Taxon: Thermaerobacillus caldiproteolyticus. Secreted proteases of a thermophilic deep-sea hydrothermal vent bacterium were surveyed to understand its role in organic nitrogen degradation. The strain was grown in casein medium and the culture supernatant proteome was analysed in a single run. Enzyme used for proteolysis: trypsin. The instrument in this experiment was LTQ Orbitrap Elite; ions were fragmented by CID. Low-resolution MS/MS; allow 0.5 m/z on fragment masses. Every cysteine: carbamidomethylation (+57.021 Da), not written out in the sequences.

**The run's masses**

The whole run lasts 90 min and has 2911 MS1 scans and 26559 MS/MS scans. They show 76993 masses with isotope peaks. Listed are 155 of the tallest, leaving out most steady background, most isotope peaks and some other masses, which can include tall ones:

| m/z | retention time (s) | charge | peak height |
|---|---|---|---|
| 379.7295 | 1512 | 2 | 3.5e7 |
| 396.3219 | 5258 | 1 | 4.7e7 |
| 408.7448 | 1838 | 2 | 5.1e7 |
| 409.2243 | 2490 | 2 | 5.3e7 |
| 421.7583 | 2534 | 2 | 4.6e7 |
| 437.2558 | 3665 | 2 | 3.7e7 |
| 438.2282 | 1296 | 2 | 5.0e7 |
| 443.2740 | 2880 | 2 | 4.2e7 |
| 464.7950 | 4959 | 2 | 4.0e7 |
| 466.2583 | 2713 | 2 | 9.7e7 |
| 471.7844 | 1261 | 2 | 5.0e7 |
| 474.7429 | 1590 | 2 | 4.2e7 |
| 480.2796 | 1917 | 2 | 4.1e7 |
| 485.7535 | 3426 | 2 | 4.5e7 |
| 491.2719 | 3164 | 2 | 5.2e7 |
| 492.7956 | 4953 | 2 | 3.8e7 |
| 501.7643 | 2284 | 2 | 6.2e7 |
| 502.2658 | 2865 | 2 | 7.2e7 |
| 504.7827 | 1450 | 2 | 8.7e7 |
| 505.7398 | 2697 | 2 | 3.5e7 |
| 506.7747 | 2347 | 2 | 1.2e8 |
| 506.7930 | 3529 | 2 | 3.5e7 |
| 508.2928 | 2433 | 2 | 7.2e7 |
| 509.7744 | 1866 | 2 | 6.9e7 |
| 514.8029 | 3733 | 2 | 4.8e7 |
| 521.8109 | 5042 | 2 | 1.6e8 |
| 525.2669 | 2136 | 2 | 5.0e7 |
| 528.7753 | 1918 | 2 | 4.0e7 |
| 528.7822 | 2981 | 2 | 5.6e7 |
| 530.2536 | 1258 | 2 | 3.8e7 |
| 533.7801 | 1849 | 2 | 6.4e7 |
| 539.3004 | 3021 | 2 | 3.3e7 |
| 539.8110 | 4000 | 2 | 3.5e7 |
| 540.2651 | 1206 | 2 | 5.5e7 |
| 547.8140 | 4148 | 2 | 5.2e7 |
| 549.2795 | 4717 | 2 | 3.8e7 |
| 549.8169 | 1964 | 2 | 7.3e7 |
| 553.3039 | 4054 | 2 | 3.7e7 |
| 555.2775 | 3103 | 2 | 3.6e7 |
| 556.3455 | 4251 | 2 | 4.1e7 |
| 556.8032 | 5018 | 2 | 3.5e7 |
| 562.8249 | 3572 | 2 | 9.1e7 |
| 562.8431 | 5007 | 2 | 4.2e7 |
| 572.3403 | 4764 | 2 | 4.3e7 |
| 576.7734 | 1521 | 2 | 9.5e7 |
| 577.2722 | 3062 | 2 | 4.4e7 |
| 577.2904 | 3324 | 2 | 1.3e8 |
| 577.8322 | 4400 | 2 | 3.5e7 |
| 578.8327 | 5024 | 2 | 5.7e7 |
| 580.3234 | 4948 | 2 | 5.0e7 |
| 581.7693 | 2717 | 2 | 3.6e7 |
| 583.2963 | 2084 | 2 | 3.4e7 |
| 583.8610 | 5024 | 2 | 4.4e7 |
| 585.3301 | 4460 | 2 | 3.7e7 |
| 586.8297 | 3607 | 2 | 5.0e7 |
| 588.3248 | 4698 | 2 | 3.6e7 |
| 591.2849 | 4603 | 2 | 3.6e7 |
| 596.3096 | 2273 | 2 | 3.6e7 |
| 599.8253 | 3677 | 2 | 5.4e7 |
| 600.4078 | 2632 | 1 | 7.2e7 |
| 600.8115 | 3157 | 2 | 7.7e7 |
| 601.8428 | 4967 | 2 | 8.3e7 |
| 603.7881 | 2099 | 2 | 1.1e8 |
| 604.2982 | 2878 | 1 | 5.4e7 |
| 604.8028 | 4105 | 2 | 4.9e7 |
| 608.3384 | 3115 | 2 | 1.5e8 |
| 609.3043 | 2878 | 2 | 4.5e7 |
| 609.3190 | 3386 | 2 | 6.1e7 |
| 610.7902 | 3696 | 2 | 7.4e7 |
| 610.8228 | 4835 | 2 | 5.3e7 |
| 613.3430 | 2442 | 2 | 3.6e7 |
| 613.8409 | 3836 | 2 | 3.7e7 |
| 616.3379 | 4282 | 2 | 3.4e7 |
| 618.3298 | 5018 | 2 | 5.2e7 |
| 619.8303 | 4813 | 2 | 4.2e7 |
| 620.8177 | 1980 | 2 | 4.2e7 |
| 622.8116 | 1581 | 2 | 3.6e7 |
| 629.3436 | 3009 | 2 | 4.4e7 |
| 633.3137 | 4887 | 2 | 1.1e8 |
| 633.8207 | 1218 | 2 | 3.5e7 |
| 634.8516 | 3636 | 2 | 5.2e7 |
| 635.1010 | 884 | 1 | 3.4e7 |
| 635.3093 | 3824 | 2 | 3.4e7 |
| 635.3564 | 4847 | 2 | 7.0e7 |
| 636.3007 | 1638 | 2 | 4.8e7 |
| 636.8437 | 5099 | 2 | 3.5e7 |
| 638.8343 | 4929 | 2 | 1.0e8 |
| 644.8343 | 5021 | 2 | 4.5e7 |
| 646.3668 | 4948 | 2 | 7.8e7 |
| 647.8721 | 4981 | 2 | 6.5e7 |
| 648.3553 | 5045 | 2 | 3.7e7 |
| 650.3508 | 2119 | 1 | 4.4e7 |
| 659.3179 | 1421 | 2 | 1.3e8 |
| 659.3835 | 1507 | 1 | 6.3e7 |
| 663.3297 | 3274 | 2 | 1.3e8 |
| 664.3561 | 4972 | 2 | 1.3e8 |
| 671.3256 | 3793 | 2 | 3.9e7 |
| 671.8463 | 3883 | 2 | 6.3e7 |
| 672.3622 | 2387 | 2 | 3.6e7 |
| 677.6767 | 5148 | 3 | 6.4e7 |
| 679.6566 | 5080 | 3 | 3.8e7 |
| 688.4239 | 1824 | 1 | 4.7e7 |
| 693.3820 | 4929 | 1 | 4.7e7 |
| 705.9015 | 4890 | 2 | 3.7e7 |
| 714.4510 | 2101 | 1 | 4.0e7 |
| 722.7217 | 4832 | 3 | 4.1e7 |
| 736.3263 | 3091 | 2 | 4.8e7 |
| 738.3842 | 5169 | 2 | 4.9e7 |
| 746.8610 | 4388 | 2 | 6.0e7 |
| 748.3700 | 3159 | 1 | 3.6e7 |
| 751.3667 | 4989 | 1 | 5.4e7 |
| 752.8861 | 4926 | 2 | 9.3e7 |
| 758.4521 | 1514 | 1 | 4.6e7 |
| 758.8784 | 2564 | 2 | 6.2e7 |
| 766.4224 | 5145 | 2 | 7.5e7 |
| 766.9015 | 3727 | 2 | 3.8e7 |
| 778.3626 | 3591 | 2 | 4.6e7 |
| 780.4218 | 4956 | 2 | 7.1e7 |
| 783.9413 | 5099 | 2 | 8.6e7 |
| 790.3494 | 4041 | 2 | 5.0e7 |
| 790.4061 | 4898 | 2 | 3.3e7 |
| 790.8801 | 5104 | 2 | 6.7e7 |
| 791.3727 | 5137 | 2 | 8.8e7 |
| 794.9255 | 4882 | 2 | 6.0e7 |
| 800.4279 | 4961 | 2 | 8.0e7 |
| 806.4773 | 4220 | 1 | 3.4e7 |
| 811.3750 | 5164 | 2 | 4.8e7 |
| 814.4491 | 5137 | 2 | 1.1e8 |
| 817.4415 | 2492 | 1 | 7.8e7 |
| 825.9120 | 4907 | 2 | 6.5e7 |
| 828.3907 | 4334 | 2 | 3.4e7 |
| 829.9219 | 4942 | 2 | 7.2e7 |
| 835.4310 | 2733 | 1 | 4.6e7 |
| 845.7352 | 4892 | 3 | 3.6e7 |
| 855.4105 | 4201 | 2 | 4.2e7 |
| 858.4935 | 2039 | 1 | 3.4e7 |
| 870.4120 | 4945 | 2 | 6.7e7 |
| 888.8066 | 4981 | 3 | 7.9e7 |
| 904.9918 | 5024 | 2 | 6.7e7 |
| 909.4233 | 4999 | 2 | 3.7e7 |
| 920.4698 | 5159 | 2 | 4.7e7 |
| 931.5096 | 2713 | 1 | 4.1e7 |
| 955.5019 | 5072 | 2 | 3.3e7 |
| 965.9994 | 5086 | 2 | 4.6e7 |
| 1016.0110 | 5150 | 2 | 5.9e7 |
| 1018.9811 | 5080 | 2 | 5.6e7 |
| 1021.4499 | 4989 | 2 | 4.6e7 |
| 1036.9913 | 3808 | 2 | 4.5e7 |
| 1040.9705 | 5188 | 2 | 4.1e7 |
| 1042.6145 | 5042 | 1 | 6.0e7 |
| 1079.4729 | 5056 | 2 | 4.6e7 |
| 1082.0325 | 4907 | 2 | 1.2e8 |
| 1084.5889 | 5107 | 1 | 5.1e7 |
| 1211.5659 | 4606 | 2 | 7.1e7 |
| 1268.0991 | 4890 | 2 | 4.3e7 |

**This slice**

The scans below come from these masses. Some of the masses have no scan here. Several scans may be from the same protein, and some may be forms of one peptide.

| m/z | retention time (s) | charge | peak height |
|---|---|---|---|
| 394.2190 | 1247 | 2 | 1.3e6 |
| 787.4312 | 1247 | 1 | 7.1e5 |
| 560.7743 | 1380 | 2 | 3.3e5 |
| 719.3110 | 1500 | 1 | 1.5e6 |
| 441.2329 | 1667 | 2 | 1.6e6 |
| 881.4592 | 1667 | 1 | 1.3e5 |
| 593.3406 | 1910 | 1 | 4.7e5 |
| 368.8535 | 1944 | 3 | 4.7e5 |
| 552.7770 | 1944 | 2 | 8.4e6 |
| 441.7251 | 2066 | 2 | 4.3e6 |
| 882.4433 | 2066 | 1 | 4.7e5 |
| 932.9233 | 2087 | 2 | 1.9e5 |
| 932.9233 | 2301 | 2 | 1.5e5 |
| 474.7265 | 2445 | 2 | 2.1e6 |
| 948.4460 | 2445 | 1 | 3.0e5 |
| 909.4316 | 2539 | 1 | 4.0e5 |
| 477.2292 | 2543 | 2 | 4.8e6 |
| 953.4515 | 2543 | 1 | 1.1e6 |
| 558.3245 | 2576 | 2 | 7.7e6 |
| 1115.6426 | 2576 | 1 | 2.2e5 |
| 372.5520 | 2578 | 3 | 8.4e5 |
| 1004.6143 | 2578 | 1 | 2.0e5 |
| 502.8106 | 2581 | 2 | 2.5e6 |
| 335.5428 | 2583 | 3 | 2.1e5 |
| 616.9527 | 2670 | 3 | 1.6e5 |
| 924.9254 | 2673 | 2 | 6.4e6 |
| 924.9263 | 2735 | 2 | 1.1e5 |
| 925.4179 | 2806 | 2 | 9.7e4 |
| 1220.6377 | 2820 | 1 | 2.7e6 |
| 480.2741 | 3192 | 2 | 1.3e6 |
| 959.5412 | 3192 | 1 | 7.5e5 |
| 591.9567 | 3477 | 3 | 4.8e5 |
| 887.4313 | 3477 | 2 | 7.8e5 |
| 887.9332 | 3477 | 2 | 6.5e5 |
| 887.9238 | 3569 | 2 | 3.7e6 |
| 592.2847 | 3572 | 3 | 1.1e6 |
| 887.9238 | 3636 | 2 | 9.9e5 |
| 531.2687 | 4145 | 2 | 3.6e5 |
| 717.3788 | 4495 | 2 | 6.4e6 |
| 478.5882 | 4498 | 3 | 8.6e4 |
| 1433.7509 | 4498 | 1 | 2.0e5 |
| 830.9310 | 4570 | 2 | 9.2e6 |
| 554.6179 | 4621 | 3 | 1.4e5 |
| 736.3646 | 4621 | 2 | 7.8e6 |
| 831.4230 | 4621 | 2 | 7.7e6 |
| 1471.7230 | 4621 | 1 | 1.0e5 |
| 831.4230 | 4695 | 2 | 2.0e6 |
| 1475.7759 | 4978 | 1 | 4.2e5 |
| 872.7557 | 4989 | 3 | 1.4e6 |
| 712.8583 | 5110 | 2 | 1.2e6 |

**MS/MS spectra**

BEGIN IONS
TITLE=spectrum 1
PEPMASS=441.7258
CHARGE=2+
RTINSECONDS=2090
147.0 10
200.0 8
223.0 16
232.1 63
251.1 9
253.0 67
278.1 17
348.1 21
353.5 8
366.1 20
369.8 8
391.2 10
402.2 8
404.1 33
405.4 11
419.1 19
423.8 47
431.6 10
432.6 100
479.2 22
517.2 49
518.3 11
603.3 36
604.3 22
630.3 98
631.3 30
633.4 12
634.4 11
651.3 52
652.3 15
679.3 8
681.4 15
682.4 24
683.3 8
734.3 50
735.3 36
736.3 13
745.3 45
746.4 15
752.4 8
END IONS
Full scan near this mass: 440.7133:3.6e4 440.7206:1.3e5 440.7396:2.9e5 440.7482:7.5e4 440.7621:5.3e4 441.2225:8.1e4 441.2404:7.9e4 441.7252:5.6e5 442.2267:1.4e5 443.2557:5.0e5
Ions assigned:
232.1  y2+ +GR
404.1  y4+ +GN[Deamidated]
517.2  y5+ +L
630.3  y6+ +L
745.3  y7+ +D
253.0  b2+ +HD
366.1  b3+ +L
479.2  b4+ +L
651.3  b6+ +GN[Deamidated]
348.1  b3-H2O+
432.6  prec-H2O++
631.3  y6+ M+1
652.3  b6+ M+1
746.4  y7+ M+1
Best candidate: HDLLGN[Deamidated]GR - 99%

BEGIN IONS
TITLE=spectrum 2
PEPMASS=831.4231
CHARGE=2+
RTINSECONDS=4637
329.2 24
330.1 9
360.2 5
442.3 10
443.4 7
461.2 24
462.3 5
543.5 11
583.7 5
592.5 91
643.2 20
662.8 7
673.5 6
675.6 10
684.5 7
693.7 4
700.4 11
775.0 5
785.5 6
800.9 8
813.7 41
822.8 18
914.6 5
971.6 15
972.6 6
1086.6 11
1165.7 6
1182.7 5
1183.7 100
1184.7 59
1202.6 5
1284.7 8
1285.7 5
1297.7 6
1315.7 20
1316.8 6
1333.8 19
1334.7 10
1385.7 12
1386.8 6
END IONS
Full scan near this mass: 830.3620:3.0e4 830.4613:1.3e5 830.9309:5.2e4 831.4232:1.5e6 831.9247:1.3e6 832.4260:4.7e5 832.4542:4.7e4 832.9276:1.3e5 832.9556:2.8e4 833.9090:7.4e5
Ions assigned:
329.2  y3+ +PGR
442.3  y4+ +L
543.5  y5+ +T
785.5  y7+ +EL
914.6  y8+ +E
971.6  y9+ +G
1086.6  y10+ +N[Deamidated]
1183.7  y11+ +P
592.5  y11++
1284.7  y12+ +T
643.2  y12++
1385.7  y13+ +T
693.7  y13++
775.0  y14++ +Y
1333.8  b12+
1165.7  y11-H2O+
684.5  y13-H2O++
360.2  b3-H2O+
461.2  b4-H2O+
1202.6  b11-H2O+
1315.7  b12-H2O+
822.8  prec-H2O++
462.3  b4-H2O+ M+1
972.6  y9+ M+1
1184.7  y11+ M+1
1285.7  y12+ M+1
1316.8  b12-H2O+ M+1
1334.7  b12+ M+1
1386.8  y13+ M+1
Best candidate: IYTTPN[Deamidated]GEELTLPGR - 98%

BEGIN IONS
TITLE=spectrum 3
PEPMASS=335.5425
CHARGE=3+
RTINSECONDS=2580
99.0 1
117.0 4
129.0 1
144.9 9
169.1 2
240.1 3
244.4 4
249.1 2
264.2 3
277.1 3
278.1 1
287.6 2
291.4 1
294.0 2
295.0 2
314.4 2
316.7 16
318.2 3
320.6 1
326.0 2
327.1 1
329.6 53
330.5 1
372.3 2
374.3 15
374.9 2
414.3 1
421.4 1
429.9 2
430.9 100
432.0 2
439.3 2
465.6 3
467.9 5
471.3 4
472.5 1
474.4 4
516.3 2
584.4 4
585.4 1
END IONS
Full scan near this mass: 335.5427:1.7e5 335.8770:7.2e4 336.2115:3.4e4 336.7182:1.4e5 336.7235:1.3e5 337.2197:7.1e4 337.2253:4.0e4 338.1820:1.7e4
Ions assigned:
471.3  y4+
584.4  y5+ +I
374.3  y6++ +Y
430.9  y7++ +I
474.4  y8++ +S
316.7  y8+++
144.9  b2+ +GS
240.1  b3-H2O+
516.3  b5-H2O+
117.0  a2+
329.6  prec-H2O+++
585.4  y5+ M+1
Best candidate: GSIYIVKPK - 99%

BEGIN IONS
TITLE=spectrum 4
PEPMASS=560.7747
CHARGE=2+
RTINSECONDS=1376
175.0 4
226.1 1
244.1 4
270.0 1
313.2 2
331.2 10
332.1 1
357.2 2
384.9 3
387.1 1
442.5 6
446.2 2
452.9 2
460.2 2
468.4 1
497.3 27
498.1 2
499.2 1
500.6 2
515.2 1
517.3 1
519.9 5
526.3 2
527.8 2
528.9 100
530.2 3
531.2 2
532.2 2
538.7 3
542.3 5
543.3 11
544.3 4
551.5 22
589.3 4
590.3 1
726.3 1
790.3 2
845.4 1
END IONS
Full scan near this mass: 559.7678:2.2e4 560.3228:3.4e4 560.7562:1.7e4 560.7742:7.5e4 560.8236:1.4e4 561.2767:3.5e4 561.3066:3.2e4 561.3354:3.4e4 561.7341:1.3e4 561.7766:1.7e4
Ions assigned:
175.0  y1+ +R
331.2  y2+ +R
460.2  y3+ +E
589.3  y4+ +E
532.2  b5+
790.3  b7+ +EE
551.5  prec-H2O++
590.3  y4+ M+1
Best candidate: IGVM[Oxidation]DEERR - 98%

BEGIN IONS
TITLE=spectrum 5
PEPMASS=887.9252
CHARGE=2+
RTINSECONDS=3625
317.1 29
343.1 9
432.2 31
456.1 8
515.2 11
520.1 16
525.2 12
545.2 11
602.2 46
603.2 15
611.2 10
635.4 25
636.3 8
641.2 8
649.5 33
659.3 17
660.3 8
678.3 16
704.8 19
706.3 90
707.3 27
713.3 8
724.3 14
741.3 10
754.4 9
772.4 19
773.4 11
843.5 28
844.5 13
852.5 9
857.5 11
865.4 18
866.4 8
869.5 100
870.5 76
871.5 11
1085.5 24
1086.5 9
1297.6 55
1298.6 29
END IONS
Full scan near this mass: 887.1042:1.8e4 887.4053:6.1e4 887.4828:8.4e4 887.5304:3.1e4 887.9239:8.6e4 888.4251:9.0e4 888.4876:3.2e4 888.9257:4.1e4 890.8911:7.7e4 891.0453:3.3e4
Ions assigned:
635.4  y5+
865.4  y7+ +TE
1085.5  y9+ +GY
1297.6  y11+ +PN[Deamidated]
649.5  y11++
713.3  y12++ +Q
636.3  y5+ M+1
866.4  y7+ M+1
1086.5  y9+ M+1
1298.6  y11+ M+1
Best candidate: GYEQPN[Deamidated]GYTEPILHR - 75%

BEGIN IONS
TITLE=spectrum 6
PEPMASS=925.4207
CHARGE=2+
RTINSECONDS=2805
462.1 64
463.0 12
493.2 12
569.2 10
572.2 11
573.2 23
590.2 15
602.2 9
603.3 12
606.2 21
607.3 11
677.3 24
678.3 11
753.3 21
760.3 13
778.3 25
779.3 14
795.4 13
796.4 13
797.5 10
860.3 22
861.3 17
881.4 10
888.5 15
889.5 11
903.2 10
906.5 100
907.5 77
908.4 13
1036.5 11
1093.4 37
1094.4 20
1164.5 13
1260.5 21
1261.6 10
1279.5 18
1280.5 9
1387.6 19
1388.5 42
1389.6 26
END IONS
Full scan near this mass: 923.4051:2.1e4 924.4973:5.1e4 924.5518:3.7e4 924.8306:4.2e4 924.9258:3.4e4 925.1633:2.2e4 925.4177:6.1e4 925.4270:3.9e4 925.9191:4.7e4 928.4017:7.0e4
Ions assigned:
462.1  y4+
590.2  y5+ +Q
753.3  y6+ +Y
1036.5  y9+ +DPA
1093.4  y10+ +G
1164.5  y11+ +A
1279.5  y12+ +N[Deamidated]
1260.5  b12+
1388.5  b13+ +Q
572.2  y5-H2O+
573.2  y5-NH3+
463.0  y4+ M+1
1094.4  y10+ M+1
1261.6  b12+ M+1
1280.5  y12+ M+1
1389.6  b13+ M+1
Best candidate: VVDEQN[Deamidated]AGDPAYQPMSK - 85%

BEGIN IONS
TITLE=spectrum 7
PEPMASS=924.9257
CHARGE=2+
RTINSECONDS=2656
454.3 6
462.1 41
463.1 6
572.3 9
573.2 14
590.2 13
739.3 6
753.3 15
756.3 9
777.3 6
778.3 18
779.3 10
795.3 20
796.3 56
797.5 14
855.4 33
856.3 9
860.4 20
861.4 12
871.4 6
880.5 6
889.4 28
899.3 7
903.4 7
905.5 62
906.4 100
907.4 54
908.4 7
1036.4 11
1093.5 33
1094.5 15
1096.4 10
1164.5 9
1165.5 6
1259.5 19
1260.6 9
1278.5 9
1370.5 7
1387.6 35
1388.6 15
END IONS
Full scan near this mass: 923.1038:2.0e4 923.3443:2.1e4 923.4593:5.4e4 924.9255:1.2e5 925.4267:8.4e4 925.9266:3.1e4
Relative to scan 6, this peptide measures about 0.99 Da lighter. Recurring here: that scan's y4+, y5+, y6+, y9+, y10+ and y11+.
Ions assigned:
462.1  y4+
590.2  y5+ +Q
753.3  y6+ +Y
1036.4  y9+ +DPA
1093.5  y10+ +G
1164.5  y11+ +A
1278.5  y12+ +N
756.3  b7+
1096.4  b11+
1259.5  b12+ +Y
1387.6  b13+ +Q
572.3  y5-H2O+
573.2  y5-NH3+
903.4  y8-H2O+
739.3  b7-NH3+
795.3  b8-H2O+
796.3  b8-NH3+
1370.5  b13-NH3+
463.1  y4+ M+1
797.5  b8-NH3+ M+1
1094.5  y10+ M+1
1165.5  y11+ M+1
1260.6  b12+ M+1
Best candidate: VVDEQNAGDPAYQPMSK - 90%

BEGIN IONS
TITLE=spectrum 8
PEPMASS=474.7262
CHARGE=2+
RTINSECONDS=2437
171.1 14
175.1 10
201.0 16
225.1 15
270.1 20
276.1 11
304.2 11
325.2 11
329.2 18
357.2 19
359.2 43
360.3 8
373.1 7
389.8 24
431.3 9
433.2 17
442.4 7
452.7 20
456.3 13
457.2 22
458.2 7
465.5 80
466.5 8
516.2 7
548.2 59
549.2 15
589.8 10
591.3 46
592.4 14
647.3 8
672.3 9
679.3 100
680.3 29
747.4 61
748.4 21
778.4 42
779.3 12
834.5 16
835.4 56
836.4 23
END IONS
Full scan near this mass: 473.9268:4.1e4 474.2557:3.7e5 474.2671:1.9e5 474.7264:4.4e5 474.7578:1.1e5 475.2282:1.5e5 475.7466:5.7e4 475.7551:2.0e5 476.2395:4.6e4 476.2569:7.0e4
Ions assigned:
175.1  y1+ +R
304.2  y2+ +E
433.2  y3+ +E
548.2  y4+ +D
679.3  y5+ +M
778.4  y6+ +V
389.8  y6++
835.4  y7+ +G
171.1  b2+ +IG
270.1  b3+ +V
516.2  b5+ +MD
373.1  a4+
465.5  prec-H2O++
549.2  y4+ M+1
680.3  y5+ M+1
779.3  y6+ M+1
836.4  y7+ M+1
Best candidate: IGVMDEER - 99%

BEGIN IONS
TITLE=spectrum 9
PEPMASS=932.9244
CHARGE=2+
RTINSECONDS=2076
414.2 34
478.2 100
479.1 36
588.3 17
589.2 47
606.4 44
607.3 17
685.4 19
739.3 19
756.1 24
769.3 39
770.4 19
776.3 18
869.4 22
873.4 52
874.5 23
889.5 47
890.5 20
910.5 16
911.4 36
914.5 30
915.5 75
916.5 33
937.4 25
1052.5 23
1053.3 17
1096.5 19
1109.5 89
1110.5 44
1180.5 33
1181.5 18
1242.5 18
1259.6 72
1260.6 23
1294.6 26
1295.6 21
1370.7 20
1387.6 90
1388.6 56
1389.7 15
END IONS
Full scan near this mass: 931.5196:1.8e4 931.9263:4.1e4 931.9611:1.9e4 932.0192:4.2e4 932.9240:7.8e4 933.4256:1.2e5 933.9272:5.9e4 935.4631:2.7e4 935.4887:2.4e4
Compared with scan 7, the neutral mass is about 16.00 Da heavier. Shared peaks include that scan's b11+, b12+ and b13+. Moved by the same mass: that scan's y4+ to 478.2, y5+ to 606.4, y6+ to 769.3, y9+ to 1052.5, y10+ to 1109.5.
Ions assigned:
478.2  y4+
606.4  y5+ +Q
769.3  y6+ +Y
937.4  y8+ +PA
1052.5  y9+ +D
1109.5  y10+ +G
1180.5  y11+ +A
1294.6  y12+ +N
776.3  y14++ +EQ
685.4  b6+
1096.5  b11+
1259.6  b12+ +Y
1387.6  b13+ +Q
588.3  y5-H2O+
739.3  b7-NH3+
910.5  b9-H2O+
911.4  b9-NH3+
1242.5  b12-NH3+
1370.7  b13-NH3+
479.1  y4+ M+1
607.3  y5+ M+1
770.4  y6+ M+1
1053.3  y9+ M+1
1110.5  y10+ M+1
1181.5  y11+ M+1
1260.6  b12+ M+1
1295.6  y12+ M+1
1388.6  b13+ M+1
Best candidate: VVDEQNAGDPAYQPM[Oxidation]SK - 99%

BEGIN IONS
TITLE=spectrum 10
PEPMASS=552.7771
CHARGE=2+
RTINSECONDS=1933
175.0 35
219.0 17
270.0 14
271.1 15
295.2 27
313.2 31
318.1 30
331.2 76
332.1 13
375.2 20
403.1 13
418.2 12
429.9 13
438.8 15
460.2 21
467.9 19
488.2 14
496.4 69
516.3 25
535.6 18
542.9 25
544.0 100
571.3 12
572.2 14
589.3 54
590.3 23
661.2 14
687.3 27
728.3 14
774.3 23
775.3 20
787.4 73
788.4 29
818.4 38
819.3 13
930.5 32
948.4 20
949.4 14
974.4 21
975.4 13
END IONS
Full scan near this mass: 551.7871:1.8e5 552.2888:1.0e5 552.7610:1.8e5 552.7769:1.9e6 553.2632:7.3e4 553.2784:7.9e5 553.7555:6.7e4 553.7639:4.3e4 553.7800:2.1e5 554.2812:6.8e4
Against scan 4, this peptide measures about 16.00 Da lighter. The peaks in common include scan 4's y1+, y2+, y3+ and y4+. Moved by the same mass: that scan's b5+ to 516.3, b7+ to 774.3.
Ions assigned:
175.0  y1+ +R
331.2  y2+ +R
460.2  y3+ +E
589.3  y4+ +E
295.2  y4++
418.2  y6++ +MD
467.9  y7++ +V
496.4  y8++ +G
270.0  b3+ +IGV
516.3  b5+ +MD
774.3  b7+ +EE
930.5  b8+ +R
313.2  y2-H2O+
571.3  y4-H2O+
572.2  y4-NH3+
687.3  y5-NH3+
974.4  y8-NH3+
488.2  a5+
544.0  prec-H2O++
590.3  y4+ M+1
975.4  y8-NH3+ M+1
Best candidate: IGVMDEERR - 99%

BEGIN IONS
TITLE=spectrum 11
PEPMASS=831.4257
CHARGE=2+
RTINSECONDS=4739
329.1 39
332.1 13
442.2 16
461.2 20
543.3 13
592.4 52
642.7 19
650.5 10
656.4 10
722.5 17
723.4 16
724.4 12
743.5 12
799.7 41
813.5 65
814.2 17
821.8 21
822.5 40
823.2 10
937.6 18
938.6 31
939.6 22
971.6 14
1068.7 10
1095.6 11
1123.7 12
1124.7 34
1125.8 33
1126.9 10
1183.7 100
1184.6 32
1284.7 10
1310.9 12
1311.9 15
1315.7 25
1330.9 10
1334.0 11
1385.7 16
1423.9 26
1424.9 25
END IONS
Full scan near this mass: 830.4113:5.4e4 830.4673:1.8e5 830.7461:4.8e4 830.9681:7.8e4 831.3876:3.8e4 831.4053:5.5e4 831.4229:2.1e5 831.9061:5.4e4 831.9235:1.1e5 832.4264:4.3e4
Same precursor as scan 2, but 2 min later. Shared peaks include scan 2's y4+, y5+, y9+, y11+, y11++, y12+, y12++ and y13+.
Ions assigned:
329.1  y3+ +PGR
442.2  y4+ +L
543.3  y5+ +T
656.4  y6+ +L
971.6  y9+ +GEE
1183.7  y11+ +PN[Deamidated]
592.4  y11++
1284.7  y12+ +T
642.7  y12++
1385.7  y13+ +T
461.2  b4-H2O+
1315.7  b12-H2O+
822.5  prec-H2O++
1184.6  y11+ M+1
Best candidate: IYTTPN[Deamidated]GEELTLPGR - 95%

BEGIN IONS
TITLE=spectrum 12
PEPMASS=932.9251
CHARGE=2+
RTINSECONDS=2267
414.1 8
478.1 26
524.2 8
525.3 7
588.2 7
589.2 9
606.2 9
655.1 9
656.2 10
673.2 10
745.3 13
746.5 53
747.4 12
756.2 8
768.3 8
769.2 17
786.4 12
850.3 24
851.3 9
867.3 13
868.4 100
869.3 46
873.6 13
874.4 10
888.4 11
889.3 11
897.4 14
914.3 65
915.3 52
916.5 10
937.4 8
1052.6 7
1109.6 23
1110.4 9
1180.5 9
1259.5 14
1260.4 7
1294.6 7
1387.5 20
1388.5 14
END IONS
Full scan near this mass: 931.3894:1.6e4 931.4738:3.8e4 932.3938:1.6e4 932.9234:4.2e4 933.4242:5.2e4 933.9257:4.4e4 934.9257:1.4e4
Same precursor as scan 9, but 3 min later. Shared peaks include that scan's y4+, y5+, y6+, y8+, y9+, y10+, y11+ and y12+.
Ions assigned:
478.1  y4+
606.2  y5+ +Q
769.2  y6+ +Y
937.4  y8+ +PA
1052.6  y9+ +D
1109.6  y10+ +G
1180.5  y11+ +A
1294.6  y12+ +N
756.2  b7+
1259.5  b12+
1387.5  b13+ +Q
588.2  y5-H2O+
589.2  y5-NH3+
1260.4  b12+ M+1
1388.5  b13+ M+1
Best candidate: VVDEQNAGDPAYQPM[Oxidation]SK - 99%

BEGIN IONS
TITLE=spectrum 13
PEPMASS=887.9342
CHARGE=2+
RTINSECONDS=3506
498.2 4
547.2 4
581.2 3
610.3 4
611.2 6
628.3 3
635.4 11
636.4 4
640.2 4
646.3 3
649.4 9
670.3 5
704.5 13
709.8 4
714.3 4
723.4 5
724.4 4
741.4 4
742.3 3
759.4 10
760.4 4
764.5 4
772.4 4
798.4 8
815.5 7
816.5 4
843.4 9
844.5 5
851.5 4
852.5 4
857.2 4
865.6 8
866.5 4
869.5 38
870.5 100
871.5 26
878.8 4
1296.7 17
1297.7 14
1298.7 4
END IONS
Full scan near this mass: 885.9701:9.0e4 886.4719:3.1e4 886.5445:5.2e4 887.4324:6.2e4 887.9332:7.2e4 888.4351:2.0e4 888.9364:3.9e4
Ions assigned:
635.4  y5+
764.5  y6+ +E
865.6  y7+ +T
1296.7  y11+
547.2  a5+
636.4  y5+ M+1
866.5  y7+ M+1
1297.7  y11+ M+1
Best candidate: GYEQPNGYTEPILHR selected as M+1 - 70%

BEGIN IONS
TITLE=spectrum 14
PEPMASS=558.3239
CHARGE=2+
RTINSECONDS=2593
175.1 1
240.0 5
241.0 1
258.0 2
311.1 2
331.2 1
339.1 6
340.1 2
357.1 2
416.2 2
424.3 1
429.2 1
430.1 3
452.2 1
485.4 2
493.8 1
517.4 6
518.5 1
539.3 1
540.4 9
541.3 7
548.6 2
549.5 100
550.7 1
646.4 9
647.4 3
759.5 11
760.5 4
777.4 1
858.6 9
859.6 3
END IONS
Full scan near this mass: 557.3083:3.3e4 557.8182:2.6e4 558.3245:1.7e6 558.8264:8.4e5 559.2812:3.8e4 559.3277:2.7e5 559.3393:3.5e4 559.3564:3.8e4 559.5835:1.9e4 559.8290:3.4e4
Ions assigned:
517.4  y4+
646.4  y5+ +E
759.5  y6+ +L
858.6  y7+ +V
430.1  y7++
258.0  b2+ +EQ
240.0  b2-H2O+
339.1  b3-H2O+
452.2  b4-H2O+
549.5  prec-H2O++
518.5  y4+ M+1
647.4  y5+ M+1
760.5  y6+ M+1
859.6  y7+ M+1
Best candidate: EQVLETLKR - 99%

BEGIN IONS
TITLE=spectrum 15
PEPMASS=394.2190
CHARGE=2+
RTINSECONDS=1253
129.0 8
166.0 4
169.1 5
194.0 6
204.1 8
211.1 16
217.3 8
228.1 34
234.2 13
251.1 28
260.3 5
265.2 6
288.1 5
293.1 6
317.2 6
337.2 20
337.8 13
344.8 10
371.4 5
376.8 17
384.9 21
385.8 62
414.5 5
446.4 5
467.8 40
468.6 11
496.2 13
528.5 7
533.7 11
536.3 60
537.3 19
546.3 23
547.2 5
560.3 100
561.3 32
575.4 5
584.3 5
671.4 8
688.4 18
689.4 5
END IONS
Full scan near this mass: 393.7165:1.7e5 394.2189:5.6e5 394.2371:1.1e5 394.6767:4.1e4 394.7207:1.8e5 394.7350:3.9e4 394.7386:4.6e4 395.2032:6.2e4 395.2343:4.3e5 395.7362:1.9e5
Ions assigned:
204.1  y2+ +GK
317.2  y3+ +L
446.4  y4+ +E
560.3  y5+ +N
688.4  y6+ +Q
344.8  y6++
228.1  b2+ +VQ
584.3  b5+ +NEL
129.0  y1-H2O+
671.4  y6-NH3+
211.1  b2-NH3+
561.3  y5+ M+1
689.4  y6+ M+1
Best candidate: VQNELGK - 99%

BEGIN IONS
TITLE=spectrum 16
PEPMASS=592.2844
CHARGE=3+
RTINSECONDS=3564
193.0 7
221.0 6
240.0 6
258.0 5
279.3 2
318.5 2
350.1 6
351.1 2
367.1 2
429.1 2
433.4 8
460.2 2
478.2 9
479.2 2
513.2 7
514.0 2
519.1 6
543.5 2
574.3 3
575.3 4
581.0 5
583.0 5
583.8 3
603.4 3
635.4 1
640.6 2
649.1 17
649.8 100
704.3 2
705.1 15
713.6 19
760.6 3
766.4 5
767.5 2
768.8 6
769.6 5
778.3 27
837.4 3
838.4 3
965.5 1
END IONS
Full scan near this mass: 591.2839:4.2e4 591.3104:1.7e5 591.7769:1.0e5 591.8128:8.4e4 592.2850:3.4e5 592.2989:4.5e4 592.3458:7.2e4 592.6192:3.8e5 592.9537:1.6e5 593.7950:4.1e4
Ions assigned:
649.8  y11++
713.6  y12++ +Q
778.3  y13++ +E
519.1  y13+++
221.0  b2+ +GY
350.1  b3+ +E
478.2  b4+ +Q
575.3  b5+ +P
768.8  y13-H2O++
193.0  a2+
351.1  b3+ M+1
479.2  b4+ M+1
Best candidate: GYEQPN[Deamidated]GYTEPILHR - 95%

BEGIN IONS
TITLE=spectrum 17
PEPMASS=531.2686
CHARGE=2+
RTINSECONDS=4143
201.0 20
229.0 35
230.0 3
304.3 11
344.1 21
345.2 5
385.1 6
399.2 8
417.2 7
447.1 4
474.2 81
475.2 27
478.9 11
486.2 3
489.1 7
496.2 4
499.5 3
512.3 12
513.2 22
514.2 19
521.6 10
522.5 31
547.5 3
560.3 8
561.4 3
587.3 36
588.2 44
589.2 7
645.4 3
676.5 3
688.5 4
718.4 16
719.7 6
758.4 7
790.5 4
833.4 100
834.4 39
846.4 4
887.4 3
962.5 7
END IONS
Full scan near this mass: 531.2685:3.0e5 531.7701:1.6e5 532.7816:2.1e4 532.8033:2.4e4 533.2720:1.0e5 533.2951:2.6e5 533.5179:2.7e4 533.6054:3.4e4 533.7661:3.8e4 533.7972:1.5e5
Ions assigned:
304.3  y2+ +ER
417.2  y3+ +L
474.2  y4+ +G
587.3  y5+ +L
718.4  y6+ +M
833.4  y7+ +D
962.5  y8+ +E
229.0  b2+ +VE
344.1  b3+ +D
475.2  b4+ +M
588.2  b5+ +L
645.4  b6+ +G
758.4  b7+ +L
887.4  b8+ +E
399.2  y3-H2O+
201.0  a2+
447.1  a4+
560.3  a5+
522.5  prec-H2O++
589.2  b5+ M+1
834.4  y7+ M+1
Best candidate: VEDMLGLER - 99%

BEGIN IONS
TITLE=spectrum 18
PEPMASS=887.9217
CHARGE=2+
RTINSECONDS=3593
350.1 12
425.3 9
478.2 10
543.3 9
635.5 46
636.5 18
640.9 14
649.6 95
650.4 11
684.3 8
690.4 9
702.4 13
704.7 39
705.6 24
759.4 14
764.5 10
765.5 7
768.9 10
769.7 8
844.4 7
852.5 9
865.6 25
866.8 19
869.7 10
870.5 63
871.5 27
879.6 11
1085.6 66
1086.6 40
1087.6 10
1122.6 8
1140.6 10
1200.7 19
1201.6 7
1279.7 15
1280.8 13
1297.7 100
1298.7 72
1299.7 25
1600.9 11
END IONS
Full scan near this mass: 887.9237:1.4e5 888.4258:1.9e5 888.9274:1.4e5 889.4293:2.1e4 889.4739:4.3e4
The same neutral mass as scan 16, in a different charge state and at about the same time. The peaks in common include that scan's b3+, b4+ and y11++.
Ions assigned:
425.3  y3+ +LHR
635.5  y5+ +PI
764.5  y6+ +E
865.6  y7+ +T
1085.6  y9+ +GY
543.3  y9++
1200.7  y10+ +N[Deamidated]
1297.7  y11+ +P
649.6  y11++
350.1  b3+ +GYE
478.2  b4+ +Q
690.4  b6+ +PN[Deamidated]
1140.6  b10+
1600.9  b14+
1279.7  y11-H2O+
704.7  y12-H2O++
768.9  y13-H2O++
1122.6  b10-H2O+
636.5  y5+ M+1
1086.6  y9+ M+1
1201.6  y10+ M+1
1280.8  y11-H2O+ M+1
1298.7  y11+ M+1
Best candidate: GYEQPN[Deamidated]GYTEPILHR - 99%

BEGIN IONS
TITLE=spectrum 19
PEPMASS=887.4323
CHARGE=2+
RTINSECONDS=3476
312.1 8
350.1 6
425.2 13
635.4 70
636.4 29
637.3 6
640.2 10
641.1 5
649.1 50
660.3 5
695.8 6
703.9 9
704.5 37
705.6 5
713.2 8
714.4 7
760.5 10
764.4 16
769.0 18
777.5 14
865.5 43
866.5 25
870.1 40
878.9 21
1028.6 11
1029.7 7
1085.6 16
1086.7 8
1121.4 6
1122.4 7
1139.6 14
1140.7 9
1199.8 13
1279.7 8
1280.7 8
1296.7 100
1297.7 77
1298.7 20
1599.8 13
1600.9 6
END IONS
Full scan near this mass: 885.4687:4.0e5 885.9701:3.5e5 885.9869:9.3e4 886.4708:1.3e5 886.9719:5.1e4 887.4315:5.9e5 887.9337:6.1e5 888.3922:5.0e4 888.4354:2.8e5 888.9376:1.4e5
Compared with scan 18, the neutral mass is about 0.98 Da lighter. Recurring here: scan 18's b3+, y3+, y5+, y6+, y7+, y9+ and y11++.
Ions assigned:
312.1  y2+ +HR
425.2  y3+ +L
635.4  y5+ +PI
764.4  y6+ +E
865.5  y7+ +T
1028.6  y8+ +Y
1085.6  y9+ +G
1199.8  y10+ +N
1296.7  y11+ +P
649.1  y11++
713.2  y12++ +Q
777.5  y13++ +E
350.1  b3+ +GYE
1139.6  b10+
1599.8  b14+
1279.7  y11-NH3+
703.9  y12-H2O++
1121.4  b10-H2O+
1122.4  b10-NH3+
636.4  y5+ M+1
866.5  y7+ M+1
1029.7  y8+ M+1
1086.7  y9+ M+1
1140.7  b10+ M+1
1280.7  y11-NH3+ M+1
1297.7  y11+ M+1
1600.9  b14+ M+1
Best candidate: GYEQPNGYTEPILHR - 99%

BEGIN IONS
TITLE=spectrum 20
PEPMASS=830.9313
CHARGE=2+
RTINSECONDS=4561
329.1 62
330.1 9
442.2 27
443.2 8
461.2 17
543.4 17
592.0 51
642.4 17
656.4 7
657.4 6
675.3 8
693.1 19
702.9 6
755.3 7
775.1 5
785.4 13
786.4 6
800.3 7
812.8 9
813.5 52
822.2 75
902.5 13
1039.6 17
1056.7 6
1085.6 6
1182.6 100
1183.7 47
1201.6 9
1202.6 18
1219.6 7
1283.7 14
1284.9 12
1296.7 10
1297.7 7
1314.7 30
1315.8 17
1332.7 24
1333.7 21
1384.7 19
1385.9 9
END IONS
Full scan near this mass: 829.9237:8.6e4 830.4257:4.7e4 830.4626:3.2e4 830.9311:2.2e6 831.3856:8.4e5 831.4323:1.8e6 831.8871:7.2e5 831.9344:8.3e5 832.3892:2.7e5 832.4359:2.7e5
Against scan 2, this peptide measures about 0.98 Da lighter. Shared peaks include scan 2's y3+, y4+, y5+ and y7+.
Ions assigned:
329.1  y3+ +PGR
442.2  y4+ +L
543.4  y5+ +T
656.4  y6+ +L
785.4  y7+ +E
1085.6  y10+ +NGE
1182.6  y11+ +P
592.0  y11++
1283.7  y12+ +T
642.4  y12++
1384.7  y13+ +T
693.1  y13++
1219.6  b11+
1332.7  b12+ +L
461.2  b4-H2O+
1201.6  b11-H2O+
1202.6  b11-NH3+
1314.7  b12-H2O+
822.2  prec-H2O++
443.2  y4+ M+1
786.4  y7+ M+1
1183.7  y11+ M+1
1315.8  b12-H2O+ M+1
1333.7  b12+ M+1
1385.9  y13+ M+1
Best candidate: IYTTPNGEELTLPGR - 99%

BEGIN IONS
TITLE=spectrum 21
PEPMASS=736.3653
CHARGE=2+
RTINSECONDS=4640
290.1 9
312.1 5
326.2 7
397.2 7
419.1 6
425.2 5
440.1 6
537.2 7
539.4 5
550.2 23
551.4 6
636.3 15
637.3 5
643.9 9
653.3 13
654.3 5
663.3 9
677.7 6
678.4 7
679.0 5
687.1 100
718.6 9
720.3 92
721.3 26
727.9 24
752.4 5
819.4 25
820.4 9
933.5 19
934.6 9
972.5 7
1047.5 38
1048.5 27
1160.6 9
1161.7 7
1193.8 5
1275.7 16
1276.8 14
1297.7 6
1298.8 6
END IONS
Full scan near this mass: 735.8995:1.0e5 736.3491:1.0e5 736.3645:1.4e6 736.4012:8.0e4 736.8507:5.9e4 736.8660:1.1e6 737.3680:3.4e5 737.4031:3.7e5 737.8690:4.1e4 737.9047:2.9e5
Ions assigned:
290.1  y2+ +DR
419.1  y3+ +E
550.2  y4+ +M
663.3  y5+ +L
720.3  y6+ +G
819.4  y7+ +V
933.5  y8+ +N
1047.5  y9+ +N
1160.6  y10+ +I
1275.7  y11+ +D
687.1  y12++ +P
312.1  b3+ +VPD
425.2  b4+ +I
539.4  b5+ +N
653.3  b6+ +N
752.4  b7+ +V
1297.7  b12+
636.3  b6-NH3+
397.2  a4+
551.4  y4+ M+1
637.3  b6-NH3+ M+1
654.3  b6+ M+1
721.3  y6+ M+1
820.4  y7+ M+1
934.6  y8+ M+1
1048.5  y9+ M+1
1161.7  y10+ M+1
1276.8  y11+ M+1
1298.8  b12+ M+1
Best candidate: VPDINNVGLMEDR - 99%

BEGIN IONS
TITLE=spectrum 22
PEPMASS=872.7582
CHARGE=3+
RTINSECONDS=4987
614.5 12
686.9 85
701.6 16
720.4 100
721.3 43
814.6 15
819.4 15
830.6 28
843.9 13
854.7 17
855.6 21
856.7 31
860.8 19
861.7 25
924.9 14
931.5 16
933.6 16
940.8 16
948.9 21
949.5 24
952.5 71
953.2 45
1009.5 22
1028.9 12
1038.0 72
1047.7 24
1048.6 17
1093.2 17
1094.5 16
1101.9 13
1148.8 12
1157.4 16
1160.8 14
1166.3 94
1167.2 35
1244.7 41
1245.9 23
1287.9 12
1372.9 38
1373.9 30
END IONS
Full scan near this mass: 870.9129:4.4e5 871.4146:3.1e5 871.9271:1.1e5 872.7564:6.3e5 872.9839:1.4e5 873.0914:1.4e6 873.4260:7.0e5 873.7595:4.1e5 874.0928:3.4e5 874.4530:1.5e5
Compared with scan 21, the neutral mass is about 1144.54 Da heavier. Recurring here: scan 21's y6+, y7+, y8+, y9+, y10+ and y12++.
Ions assigned:
720.4  y6+
819.4  y7+ +V
933.6  y8+ +N
1047.7  y9+ +N
1160.8  y10+ +I
1372.9  y12+ +PD
686.9  y12++
843.9  y15++ +SKV
952.5  y17++ +GC
1009.5  y18++ +I
1038.0  y19++ +G
1101.9  y20++ +Q
1166.3  y21++ +E
1244.7  b11+
1157.4  y21-H2O++
721.3  y6+ M+1
1048.6  y9+ M+1
1245.9  b11+ M+1
1373.9  y12+ M+1
Best candidate: WVEQGIGCSKVPDINNVGLMEDR - 99%

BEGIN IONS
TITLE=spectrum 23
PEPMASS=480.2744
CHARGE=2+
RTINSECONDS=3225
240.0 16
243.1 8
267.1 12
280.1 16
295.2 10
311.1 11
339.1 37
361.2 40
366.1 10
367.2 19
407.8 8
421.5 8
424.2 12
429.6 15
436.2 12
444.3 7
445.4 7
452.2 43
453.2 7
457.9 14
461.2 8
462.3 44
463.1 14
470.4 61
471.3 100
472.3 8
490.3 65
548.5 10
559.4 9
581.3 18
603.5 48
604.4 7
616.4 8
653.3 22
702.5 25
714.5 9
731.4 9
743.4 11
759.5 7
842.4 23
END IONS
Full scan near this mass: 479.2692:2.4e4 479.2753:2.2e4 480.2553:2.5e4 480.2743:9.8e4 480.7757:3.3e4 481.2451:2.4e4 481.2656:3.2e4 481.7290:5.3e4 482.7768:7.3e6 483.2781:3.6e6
Relative to scan 14, the neutral mass is about 156.10 Da lighter. Shifted by that mass: scan 14's y4+ to 361.2 (y3+ here), y5+ to 490.3 (y4+ here), y6+ to 603.5 (y5+ here), y7+ to 702.5 (y6+ here).
Ions assigned:
361.2  y3+ +TLK
490.3  y4+ +E
603.5  y5+ +L
702.5  y6+ +V
470.4  b4+
240.0  b2-H2O+
339.1  b3-H2O+
452.2  b4-H2O+
581.3  b5-H2O+
471.3  prec-H2O++
604.4  y5+ M+1
Best candidate: EQVLETLK - 99%

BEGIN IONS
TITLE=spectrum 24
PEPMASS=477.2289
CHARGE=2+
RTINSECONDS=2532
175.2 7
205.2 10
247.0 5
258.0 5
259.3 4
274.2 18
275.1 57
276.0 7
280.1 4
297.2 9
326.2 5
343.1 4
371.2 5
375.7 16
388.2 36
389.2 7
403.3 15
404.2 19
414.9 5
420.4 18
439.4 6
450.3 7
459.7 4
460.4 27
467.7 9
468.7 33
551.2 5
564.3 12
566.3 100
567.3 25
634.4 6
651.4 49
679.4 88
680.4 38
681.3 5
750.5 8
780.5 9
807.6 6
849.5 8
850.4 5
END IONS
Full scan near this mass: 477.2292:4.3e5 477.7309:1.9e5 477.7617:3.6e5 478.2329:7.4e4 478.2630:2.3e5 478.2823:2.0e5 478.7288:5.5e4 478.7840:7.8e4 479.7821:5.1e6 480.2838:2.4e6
Ions assigned:
175.2  y1+ +R
274.2  y2+ +V
403.3  y3+ +E
566.3  y4+ +Y
679.4  y5+ +I
420.4  y6++ +C
275.1  b2+ +NC
388.2  b3+ +I
551.2  b4+ +Y
258.0  b2-NH3+
371.2  b3-NH3+
247.0  a2+
468.7  prec-H2O++
389.2  b3+ M+1
567.3  y4+ M+1
Best candidate: NCIYEVR - 99%

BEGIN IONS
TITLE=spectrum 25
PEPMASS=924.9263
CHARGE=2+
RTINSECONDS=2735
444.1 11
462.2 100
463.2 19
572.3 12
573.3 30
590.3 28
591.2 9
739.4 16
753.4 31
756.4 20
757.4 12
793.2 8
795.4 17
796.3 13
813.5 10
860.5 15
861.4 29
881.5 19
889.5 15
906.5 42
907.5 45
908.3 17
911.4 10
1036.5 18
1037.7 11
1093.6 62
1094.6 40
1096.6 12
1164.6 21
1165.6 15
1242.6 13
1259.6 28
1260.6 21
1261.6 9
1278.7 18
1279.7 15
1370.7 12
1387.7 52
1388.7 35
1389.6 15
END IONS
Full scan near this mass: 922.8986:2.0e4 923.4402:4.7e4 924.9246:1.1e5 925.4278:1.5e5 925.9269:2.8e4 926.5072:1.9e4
Same precursor as scan 7. The peaks in common include scan 7's b13+, y4+, y5+, y6+, y9+, y10+, y11+ and y12+.
Ions assigned:
462.2  y4+
590.3  y5+ +Q
753.4  y6+ +Y
1036.5  y9+ +DPA
1093.6  y10+ +G
1164.6  y11+ +A
1278.7  y12+ +N
756.4  b7+
813.5  b8+ +G
1096.6  b11+ +DPA
1259.6  b12+ +Y
1387.7  b13+ +Q
572.3  y5-H2O+
739.4  b7-NH3+
795.4  b8-H2O+
911.4  b9-NH3+
1242.6  b12-NH3+
1370.7  b13-NH3+
463.2  y4+ M+1
591.2  y5+ M+1
757.4  b7+ M+1
1037.7  y9+ M+1
1094.6  y10+ M+1
1165.6  y11+ M+1
1279.7  y12+ M+1
1388.7  b13+ M+1
Best candidate: VVDEQNAGDPAYQPMSK - 90%

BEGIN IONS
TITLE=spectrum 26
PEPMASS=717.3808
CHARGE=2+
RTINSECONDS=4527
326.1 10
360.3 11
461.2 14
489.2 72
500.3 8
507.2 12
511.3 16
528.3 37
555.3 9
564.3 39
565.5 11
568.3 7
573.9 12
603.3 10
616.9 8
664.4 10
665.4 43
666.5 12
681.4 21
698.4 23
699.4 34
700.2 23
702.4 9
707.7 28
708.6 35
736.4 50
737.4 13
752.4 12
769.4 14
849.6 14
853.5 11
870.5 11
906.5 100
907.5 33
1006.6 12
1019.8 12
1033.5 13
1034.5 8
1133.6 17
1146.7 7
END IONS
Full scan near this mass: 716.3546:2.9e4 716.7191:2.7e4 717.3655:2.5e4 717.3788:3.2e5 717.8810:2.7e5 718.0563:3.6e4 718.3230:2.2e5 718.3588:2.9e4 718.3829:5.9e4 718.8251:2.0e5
Ions assigned:
360.3  y3+ +QGR
507.2  y4+ +F
564.3  y5+ +G
665.4  y6+ +T
736.4  y7+ +A
906.5  y9+ +GL
1133.6  y11+ +NI
616.9  y12++ +V
528.3  b5+
698.4  b7+ +GL
769.4  b8+ +A
870.5  b9+ +T
489.2  y4-H2O+
511.3  b5-NH3+
568.3  b6-NH3+
681.4  b7-NH3+
752.4  b8-NH3+
853.5  b9-NH3+
500.3  a5+
708.6  prec-H2O++
565.5  y5+ M+1
666.5  y6+ M+1
737.4  y7+ M+1
907.5  y9+ M+1
Best candidate: SNVNIGLATGFQGR - 99%

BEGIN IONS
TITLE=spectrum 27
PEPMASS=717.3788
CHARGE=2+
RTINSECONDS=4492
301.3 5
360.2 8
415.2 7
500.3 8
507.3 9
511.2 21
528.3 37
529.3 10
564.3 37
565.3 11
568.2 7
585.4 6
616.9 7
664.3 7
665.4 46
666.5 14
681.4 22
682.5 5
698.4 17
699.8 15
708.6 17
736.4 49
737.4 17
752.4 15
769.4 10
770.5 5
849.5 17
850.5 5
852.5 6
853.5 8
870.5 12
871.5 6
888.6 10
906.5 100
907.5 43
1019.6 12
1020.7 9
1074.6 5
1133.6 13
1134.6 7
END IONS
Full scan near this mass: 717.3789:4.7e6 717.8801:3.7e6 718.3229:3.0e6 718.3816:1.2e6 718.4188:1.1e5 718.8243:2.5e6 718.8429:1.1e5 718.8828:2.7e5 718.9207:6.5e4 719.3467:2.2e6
Same precursor as scan 26. Recurring here: that scan's y3+, y4+, y5+, y6+, y7+, y9+, y11+ and y12++.
Ions assigned:
360.2  y3+ +QGR
507.3  y4+ +F
564.3  y5+ +G
665.4  y6+ +T
736.4  y7+ +A
849.5  y8+ +L
906.5  y9+ +G
1019.6  y10+ +I
1133.6  y11+ +N
616.9  y12++ +V
301.3  b3+ +SNV
415.2  b4+ +N
528.3  b5+ +I
585.4  b6+ +G
698.4  b7+ +L
769.4  b8+ +A
870.5  b9+ +T
1074.6  b11+ +GF
511.2  b5-NH3+
568.2  b6-NH3+
681.4  b7-NH3+
752.4  b8-NH3+
852.5  b9-H2O+
853.5  b9-NH3+
500.3  a5+
708.6  prec-H2O++
529.3  b5+ M+1
565.3  y5+ M+1
666.5  y6+ M+1
682.5  b7-NH3+ M+1
737.4  y7+ M+1
770.5  b8+ M+1
850.5  y8+ M+1
871.5  b9+ M+1
907.5  y9+ M+1
1020.7  y10+ M+1
1134.6  y11+ M+1
Best candidate: SNVNIGLATGFQGR - 99%

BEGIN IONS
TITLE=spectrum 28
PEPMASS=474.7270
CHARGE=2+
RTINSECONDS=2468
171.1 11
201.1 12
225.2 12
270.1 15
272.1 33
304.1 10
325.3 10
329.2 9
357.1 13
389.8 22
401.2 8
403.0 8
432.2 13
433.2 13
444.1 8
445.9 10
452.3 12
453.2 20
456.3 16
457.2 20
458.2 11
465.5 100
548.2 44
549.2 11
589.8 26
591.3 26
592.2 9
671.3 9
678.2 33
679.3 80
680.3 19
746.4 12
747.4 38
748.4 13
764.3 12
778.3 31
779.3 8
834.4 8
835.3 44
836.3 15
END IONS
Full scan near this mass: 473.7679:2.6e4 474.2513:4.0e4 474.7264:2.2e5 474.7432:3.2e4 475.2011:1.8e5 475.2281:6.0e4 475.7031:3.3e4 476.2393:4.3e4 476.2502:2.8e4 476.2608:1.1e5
Same precursor as scan 8. Shared peaks include that scan's b3+, y2+, y3+, y4+, y5+, y6+, y6++ and y7+.
Ions assigned:
304.1  y2+ +ER
433.2  y3+ +E
548.2  y4+ +D
679.3  y5+ +M
778.3  y6+ +V
389.8  y6++
835.3  y7+ +G
171.1  b2+ +IG
270.1  b3+ +V
401.2  b4+ +M
465.5  prec-H2O++
549.2  y4+ M+1
680.3  y5+ M+1
779.3  y6+ M+1
836.3  y7+ M+1
Best candidate: IGVMDEER - 99%

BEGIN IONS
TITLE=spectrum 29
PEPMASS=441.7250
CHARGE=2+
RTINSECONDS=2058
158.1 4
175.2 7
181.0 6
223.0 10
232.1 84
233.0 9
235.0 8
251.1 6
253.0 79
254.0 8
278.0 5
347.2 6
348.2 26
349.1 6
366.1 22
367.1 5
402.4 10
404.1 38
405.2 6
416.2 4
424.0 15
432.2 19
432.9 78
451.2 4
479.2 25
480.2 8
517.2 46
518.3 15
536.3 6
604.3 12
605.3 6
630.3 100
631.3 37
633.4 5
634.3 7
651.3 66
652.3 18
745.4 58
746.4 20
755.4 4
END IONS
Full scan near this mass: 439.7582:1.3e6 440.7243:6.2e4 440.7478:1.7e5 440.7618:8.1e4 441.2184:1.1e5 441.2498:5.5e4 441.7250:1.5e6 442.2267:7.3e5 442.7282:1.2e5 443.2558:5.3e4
The same precursor as scan 1. Recurring here: scan 1's b3+, b4+, b6+, y2+, y4+, y5+, y6+ and y7+.
Ions assigned:
175.2  y1+ +R
232.1  y2+ +G
347.2  y3+ +N[Deamidated]
404.1  y4+ +G
517.2  y5+ +L
630.3  y6+ +L
745.4  y7+ +D
253.0  b2+ +HD
366.1  b3+ +L
479.2  b4+ +L
536.3  b5+ +G
651.3  b6+ +N[Deamidated]
158.1  y1-NH3+
235.0  b2-H2O+
348.2  b3-H2O+
633.4  b6-H2O+
634.3  b6-NH3+
451.2  a4+
432.9  prec-H2O++
367.1  b3+ M+1
405.2  y4+ M+1
480.2  b4+ M+1
631.3  y6+ M+1
652.3  b6+ M+1
746.4  y7+ M+1
Best candidate: HDLLGN[Deamidated]GR - 99%

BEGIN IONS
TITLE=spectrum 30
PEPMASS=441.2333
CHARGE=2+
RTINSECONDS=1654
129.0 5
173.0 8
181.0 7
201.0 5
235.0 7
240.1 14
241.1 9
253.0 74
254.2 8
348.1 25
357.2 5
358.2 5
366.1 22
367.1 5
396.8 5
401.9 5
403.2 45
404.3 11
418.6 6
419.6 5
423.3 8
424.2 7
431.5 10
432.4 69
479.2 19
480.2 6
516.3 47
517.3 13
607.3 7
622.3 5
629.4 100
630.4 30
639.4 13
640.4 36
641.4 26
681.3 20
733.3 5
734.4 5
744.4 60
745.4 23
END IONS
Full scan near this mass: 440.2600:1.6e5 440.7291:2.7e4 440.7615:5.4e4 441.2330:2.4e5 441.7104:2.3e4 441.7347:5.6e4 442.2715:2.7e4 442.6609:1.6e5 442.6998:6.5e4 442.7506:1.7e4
Relative to scan 29, this peptide measures about 0.98 Da lighter. The peaks in common include that scan's b2+, b3+ and b4+.
Ions assigned:
403.2  y4+
516.3  y5+ +L
629.4  y6+ +L
744.4  y7+ +D
253.0  b2+ +HD
366.1  b3+ +L
479.2  b4+ +L
240.1  b4++
235.0  b2-H2O+
348.1  b3-H2O+
622.3  a6+
432.4  prec-H2O++
367.1  b3+ M+1
404.3  y4+ M+1
480.2  b4+ M+1
517.3  y5+ M+1
630.4  y6+ M+1
745.4  y7+ M+1
Best candidate: HDLLGNGR - 99%

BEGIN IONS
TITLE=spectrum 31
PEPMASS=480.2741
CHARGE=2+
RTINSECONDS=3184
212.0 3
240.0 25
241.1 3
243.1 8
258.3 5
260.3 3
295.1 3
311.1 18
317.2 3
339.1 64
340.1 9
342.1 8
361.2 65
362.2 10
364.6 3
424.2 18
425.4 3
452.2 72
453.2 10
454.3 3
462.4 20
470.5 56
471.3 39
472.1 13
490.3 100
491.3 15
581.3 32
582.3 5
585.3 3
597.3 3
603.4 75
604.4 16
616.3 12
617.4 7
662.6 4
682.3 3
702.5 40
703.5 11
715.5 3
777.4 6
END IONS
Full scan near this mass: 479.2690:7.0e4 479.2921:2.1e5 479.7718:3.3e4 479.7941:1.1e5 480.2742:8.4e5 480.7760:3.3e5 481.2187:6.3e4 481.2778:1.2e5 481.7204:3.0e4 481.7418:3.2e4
The same precursor as scan 23. The peaks in common include scan 23's y3+, y4+, y5+ and y6+.
Ions assigned:
260.3  y2+ +LK
361.2  y3+ +T
490.3  y4+ +E
603.4  y5+ +L
702.5  y6+ +V
243.1  y2-NH3+
585.3  y5-H2O+
240.0  b2-H2O+
339.1  b3-H2O+
452.2  b4-H2O+
581.3  b5-H2O+
682.3  b6-H2O+
362.2  y3+ M+1
491.3  y4+ M+1
604.4  y5+ M+1
703.5  y6+ M+1
Best candidate: EQVLETLK - 99%

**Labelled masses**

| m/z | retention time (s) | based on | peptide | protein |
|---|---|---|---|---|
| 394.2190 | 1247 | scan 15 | VQNELGK | glcB |
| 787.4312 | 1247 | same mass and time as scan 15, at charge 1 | VQNELGK | glcB |
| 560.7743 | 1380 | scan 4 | IGVM[Oxidation]DEERR | glcB |
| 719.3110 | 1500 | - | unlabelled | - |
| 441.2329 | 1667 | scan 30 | HDLLGNGR | glcB |
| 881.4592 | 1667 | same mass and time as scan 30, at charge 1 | HDLLGNGR | glcB |
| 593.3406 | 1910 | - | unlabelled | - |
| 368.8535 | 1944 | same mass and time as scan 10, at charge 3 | IGVMDEERR | glcB |
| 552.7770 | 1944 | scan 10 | IGVMDEERR | glcB |
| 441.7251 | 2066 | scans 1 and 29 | HDLLGN[Deamidated]GR | glcB |
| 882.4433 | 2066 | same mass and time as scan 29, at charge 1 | HDLLGN[Deamidated]GR | glcB |
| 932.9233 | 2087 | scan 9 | VVDEQNAGDPAYQPM[Oxidation]SK | glcB |
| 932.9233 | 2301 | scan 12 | VVDEQNAGDPAYQPM[Oxidation]SK | glcB |
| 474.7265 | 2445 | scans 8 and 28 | IGVMDEER | glcB |
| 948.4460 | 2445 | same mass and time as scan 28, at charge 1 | IGVMDEER | glcB |
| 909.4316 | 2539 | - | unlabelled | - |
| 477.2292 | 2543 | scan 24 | NCIYEVR | glcB |
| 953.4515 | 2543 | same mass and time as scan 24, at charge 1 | NCIYEVR | glcB |
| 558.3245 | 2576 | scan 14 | EQVLETLKR | glcB |
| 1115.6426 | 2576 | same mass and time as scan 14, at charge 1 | EQVLETLKR | glcB |
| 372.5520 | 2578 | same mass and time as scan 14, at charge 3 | EQVLETLKR | glcB |
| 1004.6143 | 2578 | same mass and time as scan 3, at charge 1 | GSIYIVKPK | glcB |
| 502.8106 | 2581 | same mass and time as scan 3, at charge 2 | GSIYIVKPK | glcB |
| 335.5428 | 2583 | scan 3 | GSIYIVKPK | glcB |
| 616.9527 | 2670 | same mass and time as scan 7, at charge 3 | VVDEQNAGDPAYQPMSK | glcB |
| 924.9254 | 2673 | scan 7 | VVDEQNAGDPAYQPMSK | glcB |
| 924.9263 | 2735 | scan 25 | VVDEQNAGDPAYQPMSK | glcB |
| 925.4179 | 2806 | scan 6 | VVDEQN[Deamidated]AGDPAYQPMSK | glcB |
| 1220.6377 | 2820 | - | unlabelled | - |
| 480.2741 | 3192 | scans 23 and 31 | EQVLETLK | glcB |
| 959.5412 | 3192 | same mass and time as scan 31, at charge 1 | EQVLETLK | glcB |
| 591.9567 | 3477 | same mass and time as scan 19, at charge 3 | GYEQPNGYTEPILHR | glcB |
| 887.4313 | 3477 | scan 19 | GYEQPNGYTEPILHR | glcB |
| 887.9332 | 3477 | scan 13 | GYEQPNGYTEPILHR selected as M+1 (uncertain) | glcB, if the peptide is right |
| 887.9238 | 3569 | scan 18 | GYEQPN[Deamidated]GYTEPILHR | glcB |
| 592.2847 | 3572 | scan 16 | GYEQPN[Deamidated]GYTEPILHR | glcB |
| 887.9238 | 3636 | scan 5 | GYEQPN[Deamidated]GYTEPILHR (uncertain) | glcB, if the peptide is right |
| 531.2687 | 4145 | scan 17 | VEDMLGLER | glcB |
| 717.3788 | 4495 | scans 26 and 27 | SNVNIGLATGFQGR | glcB |
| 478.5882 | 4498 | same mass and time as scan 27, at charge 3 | SNVNIGLATGFQGR | glcB |
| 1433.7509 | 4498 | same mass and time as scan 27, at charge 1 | SNVNIGLATGFQGR | glcB |
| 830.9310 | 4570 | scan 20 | IYTTPNGEELTLPGR | glcB |
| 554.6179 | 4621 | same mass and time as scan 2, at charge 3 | IYTTPN[Deamidated]GEELTLPGR | glcB |
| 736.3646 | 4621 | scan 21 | VPDINNVGLMEDR | glcB |
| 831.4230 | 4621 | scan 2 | IYTTPN[Deamidated]GEELTLPGR | glcB |
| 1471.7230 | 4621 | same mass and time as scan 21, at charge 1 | VPDINNVGLMEDR | glcB |
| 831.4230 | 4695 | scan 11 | IYTTPN[Deamidated]GEELTLPGR | glcB |
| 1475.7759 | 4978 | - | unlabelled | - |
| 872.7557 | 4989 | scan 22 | WVEQGIGCSKVPDINNVGLMEDR | glcB |
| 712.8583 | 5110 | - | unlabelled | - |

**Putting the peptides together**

- Scans 1, 2, 3, 4, 6, 7, 8, 9, 10, 11, 12, 14, 15, 16, 17, 18, 19, 20, 21, 22, 23, 24, 25, 26, 27, 28, 29, 30 and 31: 15 peptides of Malate synthase G (glcB, A0A7V9Z887, Thermaerobacillus caldiproteolyticus). These scans cover residues 319-333, 374-381, 388-396, 413-421, 426-434, 441-447, 492-505, 560-566, 609-631, 653-661, 665-681 and 699-713 of its 726 residues. Scans 5 and 13 may belong here too.